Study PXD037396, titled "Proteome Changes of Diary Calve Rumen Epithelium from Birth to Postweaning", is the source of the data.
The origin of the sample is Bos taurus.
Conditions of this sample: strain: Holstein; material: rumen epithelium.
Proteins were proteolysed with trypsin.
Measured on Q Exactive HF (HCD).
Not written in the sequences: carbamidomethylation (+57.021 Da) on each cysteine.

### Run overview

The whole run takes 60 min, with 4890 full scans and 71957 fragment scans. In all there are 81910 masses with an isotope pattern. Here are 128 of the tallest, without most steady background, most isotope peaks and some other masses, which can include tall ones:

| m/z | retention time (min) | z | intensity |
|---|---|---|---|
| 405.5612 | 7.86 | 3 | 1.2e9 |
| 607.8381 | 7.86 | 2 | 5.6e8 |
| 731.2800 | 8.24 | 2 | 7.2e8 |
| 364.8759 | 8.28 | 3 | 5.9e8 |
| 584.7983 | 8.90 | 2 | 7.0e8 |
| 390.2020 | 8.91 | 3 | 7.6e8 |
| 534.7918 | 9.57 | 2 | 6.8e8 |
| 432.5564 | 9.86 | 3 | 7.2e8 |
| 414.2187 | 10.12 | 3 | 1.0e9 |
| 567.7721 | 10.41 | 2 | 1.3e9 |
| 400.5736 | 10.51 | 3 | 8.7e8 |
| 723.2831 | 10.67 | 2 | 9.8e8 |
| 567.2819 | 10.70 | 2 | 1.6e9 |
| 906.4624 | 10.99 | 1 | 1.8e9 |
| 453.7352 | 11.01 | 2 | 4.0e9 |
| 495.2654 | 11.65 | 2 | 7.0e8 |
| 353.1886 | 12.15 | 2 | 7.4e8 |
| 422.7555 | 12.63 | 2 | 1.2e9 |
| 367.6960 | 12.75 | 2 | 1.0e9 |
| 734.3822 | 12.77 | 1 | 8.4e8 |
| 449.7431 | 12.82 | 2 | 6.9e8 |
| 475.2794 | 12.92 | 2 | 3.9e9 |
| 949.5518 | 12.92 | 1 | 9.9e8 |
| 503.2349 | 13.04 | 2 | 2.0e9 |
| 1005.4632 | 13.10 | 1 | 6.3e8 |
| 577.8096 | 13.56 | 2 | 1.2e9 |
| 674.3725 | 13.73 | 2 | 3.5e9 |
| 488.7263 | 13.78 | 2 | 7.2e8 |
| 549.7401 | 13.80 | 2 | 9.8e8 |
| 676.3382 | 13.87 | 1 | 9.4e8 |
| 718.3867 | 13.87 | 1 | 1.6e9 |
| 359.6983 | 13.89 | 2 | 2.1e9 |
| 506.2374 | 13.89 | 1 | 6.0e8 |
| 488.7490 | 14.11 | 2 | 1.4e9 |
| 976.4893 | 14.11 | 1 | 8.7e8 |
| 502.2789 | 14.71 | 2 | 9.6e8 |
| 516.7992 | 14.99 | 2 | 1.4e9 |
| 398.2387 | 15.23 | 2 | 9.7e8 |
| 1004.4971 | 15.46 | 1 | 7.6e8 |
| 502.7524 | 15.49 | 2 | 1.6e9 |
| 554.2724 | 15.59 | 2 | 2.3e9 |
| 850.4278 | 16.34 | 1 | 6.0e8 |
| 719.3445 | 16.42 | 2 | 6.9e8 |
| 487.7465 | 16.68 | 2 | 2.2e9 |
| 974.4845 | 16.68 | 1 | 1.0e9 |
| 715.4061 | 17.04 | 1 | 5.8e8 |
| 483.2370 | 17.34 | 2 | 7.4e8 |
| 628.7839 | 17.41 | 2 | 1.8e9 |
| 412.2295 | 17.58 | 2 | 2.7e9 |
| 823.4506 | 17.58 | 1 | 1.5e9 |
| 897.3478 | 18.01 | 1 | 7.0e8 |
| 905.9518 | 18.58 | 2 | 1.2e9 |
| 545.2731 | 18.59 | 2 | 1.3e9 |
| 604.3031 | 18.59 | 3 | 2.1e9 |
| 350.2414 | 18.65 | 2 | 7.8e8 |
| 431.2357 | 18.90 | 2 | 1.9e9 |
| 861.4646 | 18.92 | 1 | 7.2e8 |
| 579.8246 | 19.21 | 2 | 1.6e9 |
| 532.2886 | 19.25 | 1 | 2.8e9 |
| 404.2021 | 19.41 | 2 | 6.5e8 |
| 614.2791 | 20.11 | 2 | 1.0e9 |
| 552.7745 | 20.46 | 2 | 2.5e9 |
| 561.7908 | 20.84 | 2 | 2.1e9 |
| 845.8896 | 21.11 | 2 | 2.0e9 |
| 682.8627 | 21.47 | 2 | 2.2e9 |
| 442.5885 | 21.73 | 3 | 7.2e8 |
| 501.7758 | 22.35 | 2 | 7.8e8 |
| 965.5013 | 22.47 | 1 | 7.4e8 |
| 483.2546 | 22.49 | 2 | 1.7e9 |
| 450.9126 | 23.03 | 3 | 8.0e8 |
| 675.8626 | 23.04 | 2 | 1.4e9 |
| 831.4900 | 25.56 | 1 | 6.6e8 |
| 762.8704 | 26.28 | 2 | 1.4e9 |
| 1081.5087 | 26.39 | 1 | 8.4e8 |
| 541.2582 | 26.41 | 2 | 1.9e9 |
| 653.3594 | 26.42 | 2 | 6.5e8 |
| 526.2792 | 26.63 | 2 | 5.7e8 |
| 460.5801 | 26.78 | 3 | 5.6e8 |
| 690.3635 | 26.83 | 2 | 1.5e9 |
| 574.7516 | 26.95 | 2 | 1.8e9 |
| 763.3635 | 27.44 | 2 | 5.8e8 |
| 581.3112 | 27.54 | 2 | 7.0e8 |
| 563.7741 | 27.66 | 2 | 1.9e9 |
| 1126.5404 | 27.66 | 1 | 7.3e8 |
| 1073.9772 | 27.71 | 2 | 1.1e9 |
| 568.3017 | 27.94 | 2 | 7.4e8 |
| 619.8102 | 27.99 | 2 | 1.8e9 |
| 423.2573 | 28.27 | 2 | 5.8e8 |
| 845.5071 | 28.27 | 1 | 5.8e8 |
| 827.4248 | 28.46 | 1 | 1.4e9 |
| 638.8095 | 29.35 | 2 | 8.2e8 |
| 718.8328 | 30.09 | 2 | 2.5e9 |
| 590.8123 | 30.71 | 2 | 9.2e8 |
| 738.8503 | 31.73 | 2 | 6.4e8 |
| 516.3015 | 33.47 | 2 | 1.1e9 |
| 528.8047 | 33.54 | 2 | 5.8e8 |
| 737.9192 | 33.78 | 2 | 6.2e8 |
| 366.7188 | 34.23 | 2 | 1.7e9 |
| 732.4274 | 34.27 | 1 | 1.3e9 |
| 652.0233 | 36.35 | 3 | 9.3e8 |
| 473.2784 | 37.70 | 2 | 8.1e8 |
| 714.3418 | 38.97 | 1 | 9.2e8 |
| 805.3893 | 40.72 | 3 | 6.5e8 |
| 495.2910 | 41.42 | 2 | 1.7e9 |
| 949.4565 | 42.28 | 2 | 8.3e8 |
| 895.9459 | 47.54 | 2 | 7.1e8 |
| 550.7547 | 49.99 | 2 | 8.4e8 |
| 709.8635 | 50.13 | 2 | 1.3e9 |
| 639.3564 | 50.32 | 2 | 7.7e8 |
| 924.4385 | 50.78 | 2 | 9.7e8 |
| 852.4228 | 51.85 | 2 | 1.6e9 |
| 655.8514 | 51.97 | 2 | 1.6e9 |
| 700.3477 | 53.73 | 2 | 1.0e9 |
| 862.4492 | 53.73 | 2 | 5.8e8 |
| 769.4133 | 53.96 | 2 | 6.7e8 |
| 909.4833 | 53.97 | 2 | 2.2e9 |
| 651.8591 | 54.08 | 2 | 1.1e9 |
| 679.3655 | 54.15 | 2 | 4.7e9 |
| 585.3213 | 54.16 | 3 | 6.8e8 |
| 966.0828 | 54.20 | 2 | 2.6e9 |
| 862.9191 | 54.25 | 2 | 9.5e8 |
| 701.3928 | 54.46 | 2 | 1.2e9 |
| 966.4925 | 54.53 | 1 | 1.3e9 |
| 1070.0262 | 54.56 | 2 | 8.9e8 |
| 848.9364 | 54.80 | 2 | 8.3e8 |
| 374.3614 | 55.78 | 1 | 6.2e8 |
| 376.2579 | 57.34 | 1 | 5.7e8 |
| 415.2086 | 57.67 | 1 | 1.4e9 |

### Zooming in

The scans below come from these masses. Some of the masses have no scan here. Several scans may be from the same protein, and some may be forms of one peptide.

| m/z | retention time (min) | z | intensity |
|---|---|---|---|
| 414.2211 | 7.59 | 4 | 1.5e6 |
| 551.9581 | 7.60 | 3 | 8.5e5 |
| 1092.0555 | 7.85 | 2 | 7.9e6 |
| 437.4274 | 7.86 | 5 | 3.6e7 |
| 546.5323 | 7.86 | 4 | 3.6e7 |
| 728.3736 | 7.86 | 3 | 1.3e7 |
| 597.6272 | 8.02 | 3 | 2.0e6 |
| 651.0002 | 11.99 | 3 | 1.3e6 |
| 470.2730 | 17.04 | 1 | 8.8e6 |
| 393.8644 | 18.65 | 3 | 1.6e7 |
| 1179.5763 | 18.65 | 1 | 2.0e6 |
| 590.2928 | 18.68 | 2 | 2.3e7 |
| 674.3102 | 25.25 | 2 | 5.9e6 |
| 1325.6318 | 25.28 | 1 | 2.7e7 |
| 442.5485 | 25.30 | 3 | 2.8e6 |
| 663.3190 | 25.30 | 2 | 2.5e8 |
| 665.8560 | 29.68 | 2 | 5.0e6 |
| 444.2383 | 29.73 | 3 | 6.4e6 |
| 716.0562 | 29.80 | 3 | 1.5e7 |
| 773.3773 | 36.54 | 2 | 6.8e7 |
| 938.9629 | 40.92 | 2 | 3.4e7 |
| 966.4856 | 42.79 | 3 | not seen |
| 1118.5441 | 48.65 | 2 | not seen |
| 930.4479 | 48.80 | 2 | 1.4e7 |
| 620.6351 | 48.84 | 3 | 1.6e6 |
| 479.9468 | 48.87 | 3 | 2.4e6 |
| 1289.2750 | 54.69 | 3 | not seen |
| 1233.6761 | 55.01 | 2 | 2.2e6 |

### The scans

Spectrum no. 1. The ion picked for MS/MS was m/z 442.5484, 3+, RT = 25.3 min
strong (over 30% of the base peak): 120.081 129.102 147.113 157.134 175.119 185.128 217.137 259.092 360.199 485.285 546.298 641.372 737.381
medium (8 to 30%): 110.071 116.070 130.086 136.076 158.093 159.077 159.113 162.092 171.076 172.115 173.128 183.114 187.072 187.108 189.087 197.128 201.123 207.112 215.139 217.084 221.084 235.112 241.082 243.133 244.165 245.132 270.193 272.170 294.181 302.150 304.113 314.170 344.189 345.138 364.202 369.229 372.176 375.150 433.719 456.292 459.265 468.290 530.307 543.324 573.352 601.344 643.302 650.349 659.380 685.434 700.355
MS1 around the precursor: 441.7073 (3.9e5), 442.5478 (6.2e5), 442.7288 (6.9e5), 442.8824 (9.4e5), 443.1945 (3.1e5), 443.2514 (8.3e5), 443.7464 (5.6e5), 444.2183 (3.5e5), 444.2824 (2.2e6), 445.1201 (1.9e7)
Ranked matches:
1. STDAYELSVANR [99%]
Assignments: y6-H2O at 641.372 | y5 at 546.298 | y3 at 360.199 | y1 at 175.119 | immonium Y at 136.076 | y4 at 459.265 | b2 at 189.087 | y1-NH3 at 158.093 | y6 at 659.380 | b4 at 375.150 | b3 at 304.113 | b2-H2O at 171.076

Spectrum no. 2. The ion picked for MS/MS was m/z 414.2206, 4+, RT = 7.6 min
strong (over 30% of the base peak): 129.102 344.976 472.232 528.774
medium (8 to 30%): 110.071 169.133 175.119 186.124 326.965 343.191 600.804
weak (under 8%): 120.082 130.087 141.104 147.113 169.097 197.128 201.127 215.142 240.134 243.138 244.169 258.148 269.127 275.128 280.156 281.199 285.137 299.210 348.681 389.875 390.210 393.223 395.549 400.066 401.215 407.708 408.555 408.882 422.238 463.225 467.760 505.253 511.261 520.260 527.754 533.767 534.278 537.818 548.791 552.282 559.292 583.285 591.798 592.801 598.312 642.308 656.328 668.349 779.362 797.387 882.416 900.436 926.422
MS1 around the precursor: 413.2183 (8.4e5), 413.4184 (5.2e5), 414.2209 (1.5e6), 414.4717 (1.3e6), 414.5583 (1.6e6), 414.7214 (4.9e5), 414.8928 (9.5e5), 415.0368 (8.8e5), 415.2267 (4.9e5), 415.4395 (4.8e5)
Ranked matches:
1. PVEKPGNVHHHFQK [90%]
Assignments: y1-H2O at 129.102 | immonium H at 110.071 | y10^2 at 600.804 | a2 at 169.133 | y1 at 147.113 | b2 at 197.128 | y4^2 at 280.156 | y3 at 422.238 | y2-NH3 at 258.148 | immonium F at 120.082 | y4 at 559.292 | y9^2 at 552.282 | y1-NH3 at 130.087 | y11-NH3^2 at 656.328 | y5^2 at 348.681

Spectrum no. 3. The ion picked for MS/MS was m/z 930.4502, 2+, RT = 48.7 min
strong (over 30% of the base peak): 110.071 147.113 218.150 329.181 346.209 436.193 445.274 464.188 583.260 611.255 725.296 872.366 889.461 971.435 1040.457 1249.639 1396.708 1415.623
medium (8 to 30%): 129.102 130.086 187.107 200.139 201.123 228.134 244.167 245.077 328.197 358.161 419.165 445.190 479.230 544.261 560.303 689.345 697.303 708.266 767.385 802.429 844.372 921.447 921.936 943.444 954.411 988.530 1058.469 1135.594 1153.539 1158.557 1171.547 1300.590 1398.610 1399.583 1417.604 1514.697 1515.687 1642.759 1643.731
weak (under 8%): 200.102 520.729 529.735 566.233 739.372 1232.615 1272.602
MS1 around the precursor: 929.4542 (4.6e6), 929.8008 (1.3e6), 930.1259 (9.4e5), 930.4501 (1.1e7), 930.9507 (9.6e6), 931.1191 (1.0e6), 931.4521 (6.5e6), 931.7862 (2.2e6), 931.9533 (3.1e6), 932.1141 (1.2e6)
Ranked matches:
1. [Gln->pyro-Glu]-QTNHFNFVSLEDVQAK [99%]
Assignments: b4 at 464.188 | a4 at 436.193 | b8 at 971.435 | b7 at 872.366 | b12 at 1415.623 | b6 at 725.296 | y2 at 218.150 | y8 at 889.461 | b5 at 611.255 | y11 at 1249.639 | a5 at 583.260 | y4 at 445.274 | immonium H at 110.071 | y3-NH3 at 329.181 | y3 at 346.209 | b9-H2O at 1040.457 | y12 at 1396.708 | y1 at 147.113 | b9 at 1058.469 | y3-H2O at 328.197 | y5 at 560.303 | parent-NH3^2 at 921.936 | a7 at 844.372 | int(SLED) at 445.190 | y9 at 988.530 | y10 at 1135.594 | b13 at 1514.697 | y1-H2O at 129.102 | b12-NH3 at 1398.610 | y6 at 689.345 | b11 at 1300.590 | b10-H2O at 1153.539 | y7 at 802.429 | y2-NH3 at 201.123 | b8-NH3 at 954.411 | a8 at 943.444 | b10 at 1171.547 | y1-NH3 at 130.086 | b14 at 1642.759 | int(LED) at 358.161 | int(VQ) at 228.134 | y13^2 at 767.385 | a6 at 697.303 | y2-H2O at 200.139 | b6-NH3 at 708.266 | int(ED) at 245.077 | int(VS) at 187.107 | parent-H2O^2 at 921.447 | a11 at 1272.602 | int(QA) at 200.102 | y11-NH3 at 1232.615 | b9-H2O^2 at 520.729 | b9^2 at 529.735

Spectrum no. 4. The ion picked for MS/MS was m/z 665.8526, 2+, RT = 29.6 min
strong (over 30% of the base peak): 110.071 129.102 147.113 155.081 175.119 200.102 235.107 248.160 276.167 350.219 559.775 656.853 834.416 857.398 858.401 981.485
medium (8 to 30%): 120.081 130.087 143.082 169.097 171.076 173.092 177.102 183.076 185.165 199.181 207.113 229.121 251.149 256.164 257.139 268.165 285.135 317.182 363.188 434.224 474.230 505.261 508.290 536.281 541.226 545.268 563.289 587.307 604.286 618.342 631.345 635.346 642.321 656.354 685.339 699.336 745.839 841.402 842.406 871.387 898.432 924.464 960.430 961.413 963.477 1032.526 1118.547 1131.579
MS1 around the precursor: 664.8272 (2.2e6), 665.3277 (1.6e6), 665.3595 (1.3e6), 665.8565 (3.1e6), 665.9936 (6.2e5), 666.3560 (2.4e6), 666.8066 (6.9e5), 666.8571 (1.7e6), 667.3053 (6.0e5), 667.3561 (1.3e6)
Ranked matches:
1. VLHFSEIAAN[Deamidated]TK [99%]
Assignments: immonium H at 110.071 | y9 at 981.485 | y10^2 at 559.775 | b3 at 350.219 | y2 at 248.160 | y8 at 834.416 | y1 at 147.113 | y1-H2O at 129.102 | parent-H2O^2 at 656.853 | int(FS) at 235.107 | int(HF) at 285.135 | a2 at 185.165 | y5 at 505.261 | int(HF-CO) at 257.139 | y10 at 1118.547 | int(LH) at 251.149 | int(FS-CO) at 207.113 | y4 at 434.224 | y3 at 363.188 | y1-NH3 at 130.087 | immonium F at 120.081 | int(IAA) at 256.164 | int(AA) at 143.082 | y6 at 618.342 | y9-H2O at 963.477

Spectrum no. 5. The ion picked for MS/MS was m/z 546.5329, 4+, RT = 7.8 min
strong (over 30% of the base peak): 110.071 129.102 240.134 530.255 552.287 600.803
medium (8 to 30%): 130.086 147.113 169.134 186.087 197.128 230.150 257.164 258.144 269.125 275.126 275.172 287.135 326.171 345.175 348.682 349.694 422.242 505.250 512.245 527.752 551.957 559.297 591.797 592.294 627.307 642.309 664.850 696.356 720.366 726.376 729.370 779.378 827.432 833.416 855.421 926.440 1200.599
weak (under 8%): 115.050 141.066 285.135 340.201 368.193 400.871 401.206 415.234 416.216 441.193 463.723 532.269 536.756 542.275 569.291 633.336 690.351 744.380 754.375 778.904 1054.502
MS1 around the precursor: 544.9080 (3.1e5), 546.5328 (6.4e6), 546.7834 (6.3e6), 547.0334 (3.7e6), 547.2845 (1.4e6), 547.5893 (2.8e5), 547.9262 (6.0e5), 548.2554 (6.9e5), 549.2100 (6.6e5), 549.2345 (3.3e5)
Relative to scan 2, this peptide measures about 529.25 Da heavier. Shared peaks include that scan's y1, y3, y4, y5^2 and y10^2. Moved by the same mass: that scan's b2 to 726.376 (b8 here).
Ranked matches:
1. GGATKDPVEKPGNVHHHFQK [99%]
Assignments: y10^2 at 600.803 | y1-H2O at 129.102 | b6 at 530.255 | immonium H at 110.071 | y14^3 M+1 at 552.287 | y14^3 at 551.957 | y5 at 696.356 | y4 at 559.297 | b6-H2O at 512.245 | y10-NH3^2 at 592.294 | int(PV-CO) at 169.134 | y2-NH3 at 258.144 | b7 at 627.307 | y14^2 at 827.432 | b8 at 726.376 | y12^2 at 729.370 | b9 at 855.421 | y1 at 147.113 | y10 at 1200.599 | y3 at 422.242 | b4-H2O at 269.125 | y11^2 at 664.850 | int(TK) at 230.150 | y6 at 833.416 | b3 at 186.087 | b4 at 287.135 | y5^2 at 348.682 | int(PGNVHH) at 642.309 | y2 at 275.172 | y12-H2O^2 at 720.366 | int(PGNVH) at 505.250 | y1-NH3 at 130.086 | int(HH) at 275.126 | int(TKD) at 345.175 | int(PVE) at 326.171 | int(PV) at 197.128 | y13^2 at 778.904 | b11-NH3^2 at 532.269 | y18^3 at 690.351 | b15^2 at 744.380 | b12^2 at 569.291 | y10^3 M+1 at 401.206 | int(ATKD) at 416.216 | y10^3 at 400.871 | b16^3 at 542.275 | b5 at 415.234 | int(PGNV) at 368.193 | int(HF) at 285.135 | b2 at 115.050

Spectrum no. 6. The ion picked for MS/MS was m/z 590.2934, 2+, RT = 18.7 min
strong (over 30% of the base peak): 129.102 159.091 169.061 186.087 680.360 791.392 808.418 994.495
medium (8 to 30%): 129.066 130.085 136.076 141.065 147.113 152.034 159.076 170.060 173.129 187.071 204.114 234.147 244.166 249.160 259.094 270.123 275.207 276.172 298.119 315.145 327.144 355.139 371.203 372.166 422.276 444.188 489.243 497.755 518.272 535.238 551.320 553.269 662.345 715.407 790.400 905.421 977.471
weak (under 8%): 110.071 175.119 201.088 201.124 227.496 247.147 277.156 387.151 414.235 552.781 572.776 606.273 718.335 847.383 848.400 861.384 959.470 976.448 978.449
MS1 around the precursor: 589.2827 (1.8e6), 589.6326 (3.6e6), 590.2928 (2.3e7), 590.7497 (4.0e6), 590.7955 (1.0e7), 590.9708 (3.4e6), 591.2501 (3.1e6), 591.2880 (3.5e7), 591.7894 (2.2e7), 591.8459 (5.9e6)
Ranked matches:
1. GQWQEEFKK [99%]
Assignments: y7 at 994.495 | b2 at 186.087 | immonium W at 159.091 | b2-NH3 at 169.061 | y5 at 680.360 | y6 at 808.418 | y1-H2O at 129.102 | y6-NH3 at 791.392 | y3 at 422.276 | y1 at 147.113 | y2 at 275.207 | int(QW) at 315.145 | int(FK) at 276.172 | y4 at 551.320 | y8-NH3^2 at 553.269 | y7-NH3^2 at 489.243 | y5-H2O at 662.345 | b3 at 372.166 | int(WQE) at 444.188 | y1-NH3 at 130.085 | y7^2 at 497.755 | y7-NH3 at 977.471 | int(EE) at 259.094 | b3-NH3 at 355.139 | int(QEE) at 387.151 | y8-H2O^2 at 552.781

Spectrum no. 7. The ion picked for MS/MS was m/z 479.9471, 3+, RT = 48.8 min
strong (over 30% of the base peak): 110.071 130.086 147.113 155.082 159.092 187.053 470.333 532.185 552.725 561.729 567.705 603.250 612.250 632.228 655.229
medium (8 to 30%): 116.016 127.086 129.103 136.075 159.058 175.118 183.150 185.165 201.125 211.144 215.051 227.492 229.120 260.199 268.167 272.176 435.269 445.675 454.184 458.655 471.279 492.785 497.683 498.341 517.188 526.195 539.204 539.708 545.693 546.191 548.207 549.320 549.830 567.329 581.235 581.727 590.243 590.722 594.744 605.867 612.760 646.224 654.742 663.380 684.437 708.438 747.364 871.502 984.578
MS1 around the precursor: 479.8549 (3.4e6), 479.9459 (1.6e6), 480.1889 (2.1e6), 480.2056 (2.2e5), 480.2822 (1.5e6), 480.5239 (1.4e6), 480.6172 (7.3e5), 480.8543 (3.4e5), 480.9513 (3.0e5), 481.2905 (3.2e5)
Ranked matches:
1. PGLWLYTHPLIK [99%]
Assignments: immonium W at 159.092 | y4 at 470.333 | y1 at 147.113 | b2 at 155.082 | y1-NH3 at 130.086 | immonium H at 110.071 | y7 at 871.502 | y1-H2O at 129.103 | immonium Y at 136.075 | b5-H2O at 549.320 | b3 at 268.167 | y8 at 984.578 | y2 at 260.199 | y6 at 708.438 | b5 at 567.329 | a2 at 127.086

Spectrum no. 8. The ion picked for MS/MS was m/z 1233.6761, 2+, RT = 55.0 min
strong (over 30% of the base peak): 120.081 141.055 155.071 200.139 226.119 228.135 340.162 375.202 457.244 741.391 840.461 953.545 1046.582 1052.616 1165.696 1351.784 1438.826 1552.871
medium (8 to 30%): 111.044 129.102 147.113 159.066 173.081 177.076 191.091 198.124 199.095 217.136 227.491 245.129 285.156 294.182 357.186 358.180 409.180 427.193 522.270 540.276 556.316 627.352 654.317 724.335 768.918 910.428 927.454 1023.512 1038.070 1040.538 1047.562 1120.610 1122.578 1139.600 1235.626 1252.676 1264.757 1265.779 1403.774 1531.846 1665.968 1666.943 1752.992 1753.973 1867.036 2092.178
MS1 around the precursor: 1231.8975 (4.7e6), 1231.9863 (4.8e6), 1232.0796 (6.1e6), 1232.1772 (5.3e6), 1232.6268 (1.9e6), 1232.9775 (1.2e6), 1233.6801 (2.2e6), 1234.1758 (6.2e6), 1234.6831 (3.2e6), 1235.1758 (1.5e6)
Ranked matches:
1. NLFPQNSLNSSVLVLVNAVYFK [99%]
Assignments: a2 at 200.139 | b2 at 228.135 | y8 at 953.545 | y3 at 457.244 | y6 at 741.391 | b3 at 375.202 | int(PQ) at 226.119 | y10 at 1165.696 | y14 at 1552.871 | immonium F at 120.081 | y19^2 at 1046.582 | y7 at 840.461 | y9 at 1052.616 | int(PQN) at 340.162 | y13 at 1438.826 | y12 at 1351.784 | y2 at 294.182 | int(PQNS) at 427.193 | y5 at 627.352 | y4 at 556.316 | y19-NH3^2 at 1038.070 | y11 at 1264.757 | y15 at 1665.968 | int(PQNSLN) at 654.317 | y16 at 1752.992 | y17 at 1867.036 | int(FP-CO) at 217.136 | int(VNA) at 285.156 | int(PQNSL) at 540.276 | b3-H2O at 357.186 | y1-H2O at 129.102 | int(FP) at 245.129 | y1 at 147.113 | b3-NH3 at 358.180 | int(PQ-CO) at 198.124

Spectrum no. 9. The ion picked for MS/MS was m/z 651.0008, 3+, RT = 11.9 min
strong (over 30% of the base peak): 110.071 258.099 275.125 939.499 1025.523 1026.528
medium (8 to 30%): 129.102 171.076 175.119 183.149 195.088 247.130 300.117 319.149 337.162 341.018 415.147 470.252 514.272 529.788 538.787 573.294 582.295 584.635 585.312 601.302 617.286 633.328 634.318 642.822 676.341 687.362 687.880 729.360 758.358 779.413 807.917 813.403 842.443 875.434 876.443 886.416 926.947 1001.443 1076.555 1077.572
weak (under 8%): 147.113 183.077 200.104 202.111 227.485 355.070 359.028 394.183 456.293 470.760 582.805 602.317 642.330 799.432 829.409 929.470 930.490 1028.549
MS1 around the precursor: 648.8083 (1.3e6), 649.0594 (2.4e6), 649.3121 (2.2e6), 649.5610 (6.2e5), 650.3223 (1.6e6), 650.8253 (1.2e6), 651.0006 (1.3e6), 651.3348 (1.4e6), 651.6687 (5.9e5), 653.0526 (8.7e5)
Ranked matches:
1. AQHGPSPTVHPIQSPQNR [99%]
Assignments: immonium H at 110.071 | y8 at 939.499 | b8-H2O at 758.358 | y15^2 at 807.917 | y6 at 729.360 | y16^3 at 584.635 | y1 at 175.119 | y5 at 601.302 | y16^2 at 876.443 | int(HG) at 195.088 | y9 at 1076.555 | b3 at 337.162 | y8^2 at 470.252 | y4 at 514.272 | y14^2 at 779.413 | y7 at 842.443 | b3-H2O at 319.149 | b9 at 875.434 | y12^2 at 687.362 | y9^2 at 538.787 | b2-NH3 at 183.077 | b2 at 200.104 | b4 at 394.183

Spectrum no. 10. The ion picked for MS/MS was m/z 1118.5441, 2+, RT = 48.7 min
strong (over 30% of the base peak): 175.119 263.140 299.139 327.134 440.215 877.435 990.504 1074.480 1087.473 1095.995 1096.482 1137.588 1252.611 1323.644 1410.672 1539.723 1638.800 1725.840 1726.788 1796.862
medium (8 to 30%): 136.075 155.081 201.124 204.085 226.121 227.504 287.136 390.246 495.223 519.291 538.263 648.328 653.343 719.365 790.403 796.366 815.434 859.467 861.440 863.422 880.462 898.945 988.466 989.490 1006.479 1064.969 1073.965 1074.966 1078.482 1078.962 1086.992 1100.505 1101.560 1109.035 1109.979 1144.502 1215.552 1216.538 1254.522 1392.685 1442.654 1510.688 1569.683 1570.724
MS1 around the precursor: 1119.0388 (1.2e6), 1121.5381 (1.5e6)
Ranked matches:
1. YYLASVESADFISAAEESRK [99%]
Assignments: y14 at 1539.723 | b2 at 327.134 | y13 at 1410.672 | a2 at 299.139 | y16 at 1725.840 | y8 at 877.435 | b3 at 440.215 | y12 at 1323.644 | y11 at 1252.611 | y10 at 1137.588 | y17 at 1796.862 | y9 at 990.504 | y15 at 1638.800 | immonium Y at 136.075 | y6 at 719.365 | y7 at 790.403 | int(IS) at 201.124 | y17^2 at 898.945 | y4 at 519.291 | y3 at 390.246 | b15-H2O at 1570.724 | y13-H2O at 1392.685 | y16^2 at 863.422 | y5 at 648.328

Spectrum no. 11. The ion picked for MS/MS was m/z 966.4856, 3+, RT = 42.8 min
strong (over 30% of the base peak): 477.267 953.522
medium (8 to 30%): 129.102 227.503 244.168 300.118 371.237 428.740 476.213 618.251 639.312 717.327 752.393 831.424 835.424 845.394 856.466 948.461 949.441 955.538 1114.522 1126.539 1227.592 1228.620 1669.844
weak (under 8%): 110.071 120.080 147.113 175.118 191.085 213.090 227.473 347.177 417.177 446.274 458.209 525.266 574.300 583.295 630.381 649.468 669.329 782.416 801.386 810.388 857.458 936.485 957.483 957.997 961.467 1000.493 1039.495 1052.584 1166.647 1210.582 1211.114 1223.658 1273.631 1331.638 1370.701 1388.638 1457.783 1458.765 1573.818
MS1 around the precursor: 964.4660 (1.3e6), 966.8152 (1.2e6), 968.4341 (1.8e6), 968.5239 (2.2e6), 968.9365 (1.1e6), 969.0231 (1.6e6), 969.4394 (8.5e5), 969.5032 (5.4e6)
Ranked matches:
1. SMKEPLDAQNIPDSFGNVPPEMKPVR via the M+1 peak [99%]
Assignments: y8 at 953.522 | y8^2 at 477.267 | y15 at 1669.844 | b4 at 476.213 | b11 at 1227.592 | y7 at 856.466 | int(PDSFGN) at 618.251 | y7^2 at 428.740 | y3 at 371.237 | y15^2 at 835.424 | int(PDS) at 300.118 | b10 at 1114.522 | int(PLDAQN) at 639.312 | y11 at 1223.658 | b7 at 801.386 | y1 at 175.118 | b11-NH3 at 1210.582 | int(PPEMK) at 583.295 | int(PLDAQ) at 525.266 | y12 at 1370.701 | y22^2 at 1211.114 | y5 at 630.381 | b3 at 347.177 | b6-NH3 at 669.329 | y9 at 1052.584 | y8-NH3 at 936.485 | y13 at 1457.783 | b4-H2O at 458.209 | immonium F at 120.080 | y10 at 1166.647 | b9 at 1000.493 | a2 at 191.085

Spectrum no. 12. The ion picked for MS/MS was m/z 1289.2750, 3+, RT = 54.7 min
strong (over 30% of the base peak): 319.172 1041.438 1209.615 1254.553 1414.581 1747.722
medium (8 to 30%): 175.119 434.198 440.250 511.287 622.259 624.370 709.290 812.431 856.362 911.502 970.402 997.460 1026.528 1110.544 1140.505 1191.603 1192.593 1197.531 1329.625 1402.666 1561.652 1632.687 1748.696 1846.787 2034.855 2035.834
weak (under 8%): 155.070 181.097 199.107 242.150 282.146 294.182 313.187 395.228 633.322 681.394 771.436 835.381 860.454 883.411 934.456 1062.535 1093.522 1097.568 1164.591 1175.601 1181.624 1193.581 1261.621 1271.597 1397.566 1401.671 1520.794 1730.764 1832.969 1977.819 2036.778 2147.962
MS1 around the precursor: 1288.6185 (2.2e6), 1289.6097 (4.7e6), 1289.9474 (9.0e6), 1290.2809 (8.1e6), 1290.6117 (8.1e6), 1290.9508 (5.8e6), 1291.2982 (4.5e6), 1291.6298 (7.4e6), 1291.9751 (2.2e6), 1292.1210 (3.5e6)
Ranked matches:
1. FKVEESYNLVPTLQALGMVDAFCGGVANFSGMNGSR [90%]
Assignments: b10 at 1209.615 | y3 at 319.172 | b9 at 1110.544 | int(PTLQ) at 440.250 | int(PTLQA) at 511.287 | int(PTLQAL) at 624.370 | b10-NH3 at 1192.593 | y1 at 175.119 | b10-H2O at 1191.603 | b8 at 997.460 | a10 at 1181.624 | b7 at 883.411 | b13 at 1520.794 | b9-NH3 at 1093.522 | int(LQA) at 313.187 | b15^2 at 860.454 | int(ALG) at 242.150 | b5 at 633.322 | b16 at 1832.969 | y25-H2O^2 at 1271.597

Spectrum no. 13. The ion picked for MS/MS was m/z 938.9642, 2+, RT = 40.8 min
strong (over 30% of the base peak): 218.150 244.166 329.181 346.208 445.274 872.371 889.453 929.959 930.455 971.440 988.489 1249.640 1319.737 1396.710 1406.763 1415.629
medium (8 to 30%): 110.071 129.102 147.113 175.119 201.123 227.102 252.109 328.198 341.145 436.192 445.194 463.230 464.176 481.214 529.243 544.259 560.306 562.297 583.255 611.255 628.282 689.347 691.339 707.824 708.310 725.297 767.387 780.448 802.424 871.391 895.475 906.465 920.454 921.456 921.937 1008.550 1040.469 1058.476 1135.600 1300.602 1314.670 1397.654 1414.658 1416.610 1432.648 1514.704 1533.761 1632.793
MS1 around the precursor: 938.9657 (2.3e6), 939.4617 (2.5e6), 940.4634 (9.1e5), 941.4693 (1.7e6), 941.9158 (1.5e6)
Against scan 3, this peptide measures about 17.03 Da heavier. The peaks in common include scan 3's y5, y6, y7, y8, y10, y11, y12 and y13^2. Moved by the same mass: that scan's b4 to 481.214, b5 to 628.282, b12 to 1432.648.
Ranked matches:
1. QTNHFNFVSLEDVQAK [99%]
Assignments: parent-NH3^2 at 930.455 | parent-H2O^2 at 929.959 | y2 at 218.150 | y8 at 889.453 | b8-NH3 at 971.440 | y11 at 1249.640 | y4 at 445.274 | y12 at 1396.710 | b12-NH3 at 1415.629 | y3-NH3 at 329.181 | b7-NH3 at 872.371 | y3 at 346.208 | y1 at 147.113 | b12-H2O^2 at 707.824 | immonium H at 110.071 | b6-NH3 at 725.297 | y13 at 1533.761 | y5 at 560.306 | int(SLED) at 445.194 | y10 at 1135.600 | y1-H2O at 129.102 | y13^2 at 767.387 | b5 at 628.282 | y6 at 689.347 | y3-H2O at 328.198 | b5-NH3 at 611.255 | y7 at 802.424 | y2-NH3 at 201.123 | b4 at 481.214 | b12 at 1432.648 | b12-NH3^2 at 708.310 | int(NH) at 252.109 | b7-H2O at 871.391 | b11-NH3 at 1300.602 | b9-NH3 at 1058.476 | b9-H2O^2 at 529.243

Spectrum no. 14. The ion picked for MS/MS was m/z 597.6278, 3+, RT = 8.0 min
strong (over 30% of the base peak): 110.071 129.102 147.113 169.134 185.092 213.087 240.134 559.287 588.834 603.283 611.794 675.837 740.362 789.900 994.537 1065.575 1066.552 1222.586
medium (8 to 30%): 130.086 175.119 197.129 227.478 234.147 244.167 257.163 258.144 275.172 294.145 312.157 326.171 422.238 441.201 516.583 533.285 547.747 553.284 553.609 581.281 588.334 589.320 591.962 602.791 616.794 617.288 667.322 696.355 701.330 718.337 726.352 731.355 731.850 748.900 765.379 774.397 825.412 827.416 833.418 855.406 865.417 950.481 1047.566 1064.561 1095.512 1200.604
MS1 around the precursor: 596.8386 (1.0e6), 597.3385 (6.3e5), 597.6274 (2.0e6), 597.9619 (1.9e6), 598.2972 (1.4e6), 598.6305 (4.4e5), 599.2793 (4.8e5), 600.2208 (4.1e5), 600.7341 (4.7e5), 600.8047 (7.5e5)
Ranked matches: no reliable match

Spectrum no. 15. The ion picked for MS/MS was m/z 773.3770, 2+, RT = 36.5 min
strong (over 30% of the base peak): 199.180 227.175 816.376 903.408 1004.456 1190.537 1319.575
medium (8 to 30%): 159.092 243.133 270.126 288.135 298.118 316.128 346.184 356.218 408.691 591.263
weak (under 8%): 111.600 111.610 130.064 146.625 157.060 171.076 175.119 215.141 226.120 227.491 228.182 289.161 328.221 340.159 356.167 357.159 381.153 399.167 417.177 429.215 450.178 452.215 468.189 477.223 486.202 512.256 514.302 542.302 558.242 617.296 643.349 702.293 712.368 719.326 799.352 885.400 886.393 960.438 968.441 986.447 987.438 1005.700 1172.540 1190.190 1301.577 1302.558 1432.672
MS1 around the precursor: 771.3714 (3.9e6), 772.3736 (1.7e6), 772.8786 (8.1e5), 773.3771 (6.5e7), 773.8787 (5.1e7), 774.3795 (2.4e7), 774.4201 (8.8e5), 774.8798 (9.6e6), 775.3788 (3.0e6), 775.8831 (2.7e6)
Ranked matches:
1. LIEWTSPQNMGNR [99%]
Assignments: y7 at 816.376 | y9 at 1004.456 | a2 at 199.180 | y8 at 903.408 | y11 at 1319.575 | y10 at 1190.537 | b2 at 227.175 | b3 at 356.218 | immonium W at 159.092 | int(WT) at 288.135 | y7^2 at 408.691 | int(EW-H2O) at 298.118 | y3 at 346.184 | int(EW) at 316.128 | y5 at 591.263 | int(WT-H2O) at 270.126 | int(IE) at 243.133 | y7-NH3 at 799.352 | int(EWT-H2O) at 399.167 | y4 at 477.223 | y11-H2O at 1301.577 | y1 at 175.119 | b4 at 542.302 | y6 at 719.326 | y11-NH3 at 1302.558 | b2 M+1 at 228.182 | int(EWT) at 417.177 | a4 at 514.302 | y10-H2O at 1172.540 | y8-NH3 at 886.393 | y9-NH3 at 987.438 | y9-H2O at 986.447 | int(PQ) at 226.120 | int(PQN) at 340.159 | int(IEW) at 429.215 | y8-H2O at 885.400 | a3 at 328.221 | b5 at 643.349 | y12 at 1432.672 | y2 at 289.161 | y6-NH3 at 702.293 | b6-H2O at 712.368

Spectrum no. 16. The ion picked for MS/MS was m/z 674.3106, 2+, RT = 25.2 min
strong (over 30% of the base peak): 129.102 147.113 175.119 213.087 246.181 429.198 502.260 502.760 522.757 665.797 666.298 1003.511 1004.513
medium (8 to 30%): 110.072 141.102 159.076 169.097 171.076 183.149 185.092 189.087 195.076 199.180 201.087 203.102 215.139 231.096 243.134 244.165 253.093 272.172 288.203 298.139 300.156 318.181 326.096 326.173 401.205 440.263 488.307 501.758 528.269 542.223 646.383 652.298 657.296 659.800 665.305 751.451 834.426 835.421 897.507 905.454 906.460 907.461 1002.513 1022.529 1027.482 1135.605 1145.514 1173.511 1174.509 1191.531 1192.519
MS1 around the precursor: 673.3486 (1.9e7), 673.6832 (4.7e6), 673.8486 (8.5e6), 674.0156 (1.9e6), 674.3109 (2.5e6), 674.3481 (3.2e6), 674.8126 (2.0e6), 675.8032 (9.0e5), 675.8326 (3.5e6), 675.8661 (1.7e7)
Ranked matches: unknown

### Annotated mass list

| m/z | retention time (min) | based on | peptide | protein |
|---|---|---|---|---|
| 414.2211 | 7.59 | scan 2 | PVEKPGNVHHHFQK | Serpin domain-containing protein (E1B8B5) |
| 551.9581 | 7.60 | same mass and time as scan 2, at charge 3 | PVEKPGNVHHHFQK | Serpin domain-containing protein (E1B8B5) |
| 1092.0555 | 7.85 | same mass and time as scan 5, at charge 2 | GGATKDPVEKPGNVHHHFQK | Serpin domain-containing protein (E1B8B5) |
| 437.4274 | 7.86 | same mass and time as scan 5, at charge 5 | GGATKDPVEKPGNVHHHFQK | Serpin domain-containing protein (E1B8B5) |
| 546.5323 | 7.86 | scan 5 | GGATKDPVEKPGNVHHHFQK | Serpin domain-containing protein (E1B8B5) |
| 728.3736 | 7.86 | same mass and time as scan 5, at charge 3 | GGATKDPVEKPGNVHHHFQK | Serpin domain-containing protein (E1B8B5) |
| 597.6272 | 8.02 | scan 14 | unknown | - |
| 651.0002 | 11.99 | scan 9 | AQHGPSPTVHPIQSPQNR | CASTOR1 |
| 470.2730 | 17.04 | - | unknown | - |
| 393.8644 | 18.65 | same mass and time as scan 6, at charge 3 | GQWQEEFKK | Serpin domain-containing protein (E1B8B5) |
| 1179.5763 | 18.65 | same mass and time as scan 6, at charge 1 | GQWQEEFKK | Serpin domain-containing protein (E1B8B5) |
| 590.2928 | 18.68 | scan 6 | GQWQEEFKK | Serpin domain-containing protein (E1B8B5) |
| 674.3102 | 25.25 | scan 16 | unknown | - |
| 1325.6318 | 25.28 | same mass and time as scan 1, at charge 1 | STDAYELSVANR | Serpin domain-containing protein (E1B8B5) |
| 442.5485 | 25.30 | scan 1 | STDAYELSVANR | Serpin domain-containing protein (E1B8B5) |
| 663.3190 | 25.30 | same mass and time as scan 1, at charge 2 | STDAYELSVANR | Serpin domain-containing protein (E1B8B5) |
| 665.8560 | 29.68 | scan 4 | VLHFSEIAAN[Deamidated]TK | Serpin domain-containing protein (E1B8B5) |
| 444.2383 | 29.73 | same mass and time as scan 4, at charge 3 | VLHFSEIAAN[Deamidated]TK | Serpin domain-containing protein (E1B8B5) |
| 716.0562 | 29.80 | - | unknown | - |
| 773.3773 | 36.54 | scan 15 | LIEWTSPQNMGNR | a variant or close relative of Serpin domain-containing protein (E1B8B5) |
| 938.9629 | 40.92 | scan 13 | QTNHFNFVSLEDVQAK | a variant or close relative of Serpin domain-containing protein (E1B8B5) |
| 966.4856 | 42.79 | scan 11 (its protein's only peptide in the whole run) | SMKEPLDAQNIPDSFGNVPPEMKPVR via the M+1 peak | LXN (rests on one peptide) |
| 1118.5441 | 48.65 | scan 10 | YYLASVESADFISAAEESRK | Serpin domain-containing protein (E1B8B5) |
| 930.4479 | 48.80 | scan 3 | [Gln->pyro-Glu]-QTNHFNFVSLEDVQAK | a variant or close relative of Serpin domain-containing protein (E1B8B5) |
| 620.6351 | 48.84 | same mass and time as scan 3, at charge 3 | [Gln->pyro-Glu]-QTNHFNFVSLEDVQAK | a variant or close relative of Serpin domain-containing protein (E1B8B5) |
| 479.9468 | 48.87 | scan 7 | PGLWLYTHPLIK | CASTOR1 |
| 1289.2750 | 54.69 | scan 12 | FKVEESYNLVPTLQALGMVDAFCGGVANFSGMNGSR | a variant or close relative of Serpin domain-containing protein (E1B8B5) |
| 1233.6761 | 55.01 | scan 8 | NLFPQNSLNSSVLVLVNAVYFK | Serpin domain-containing protein (E1B8B5) |

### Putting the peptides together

- Scans 1, 2, 3, 4, 5, 6, 8, 10, 12, 13 and 15: 10 peptides of Serpin domain-containing protein (LOC519132, E1B8B5) or of its close relatives.
- Scans 7 and 9: 2 peptides of Cytosolic arginine sensor for mTORC1 subunit 1 (CASTOR1, Q0V8A3). These scans cover residues 18-29 and 166-183 of its 329 residues.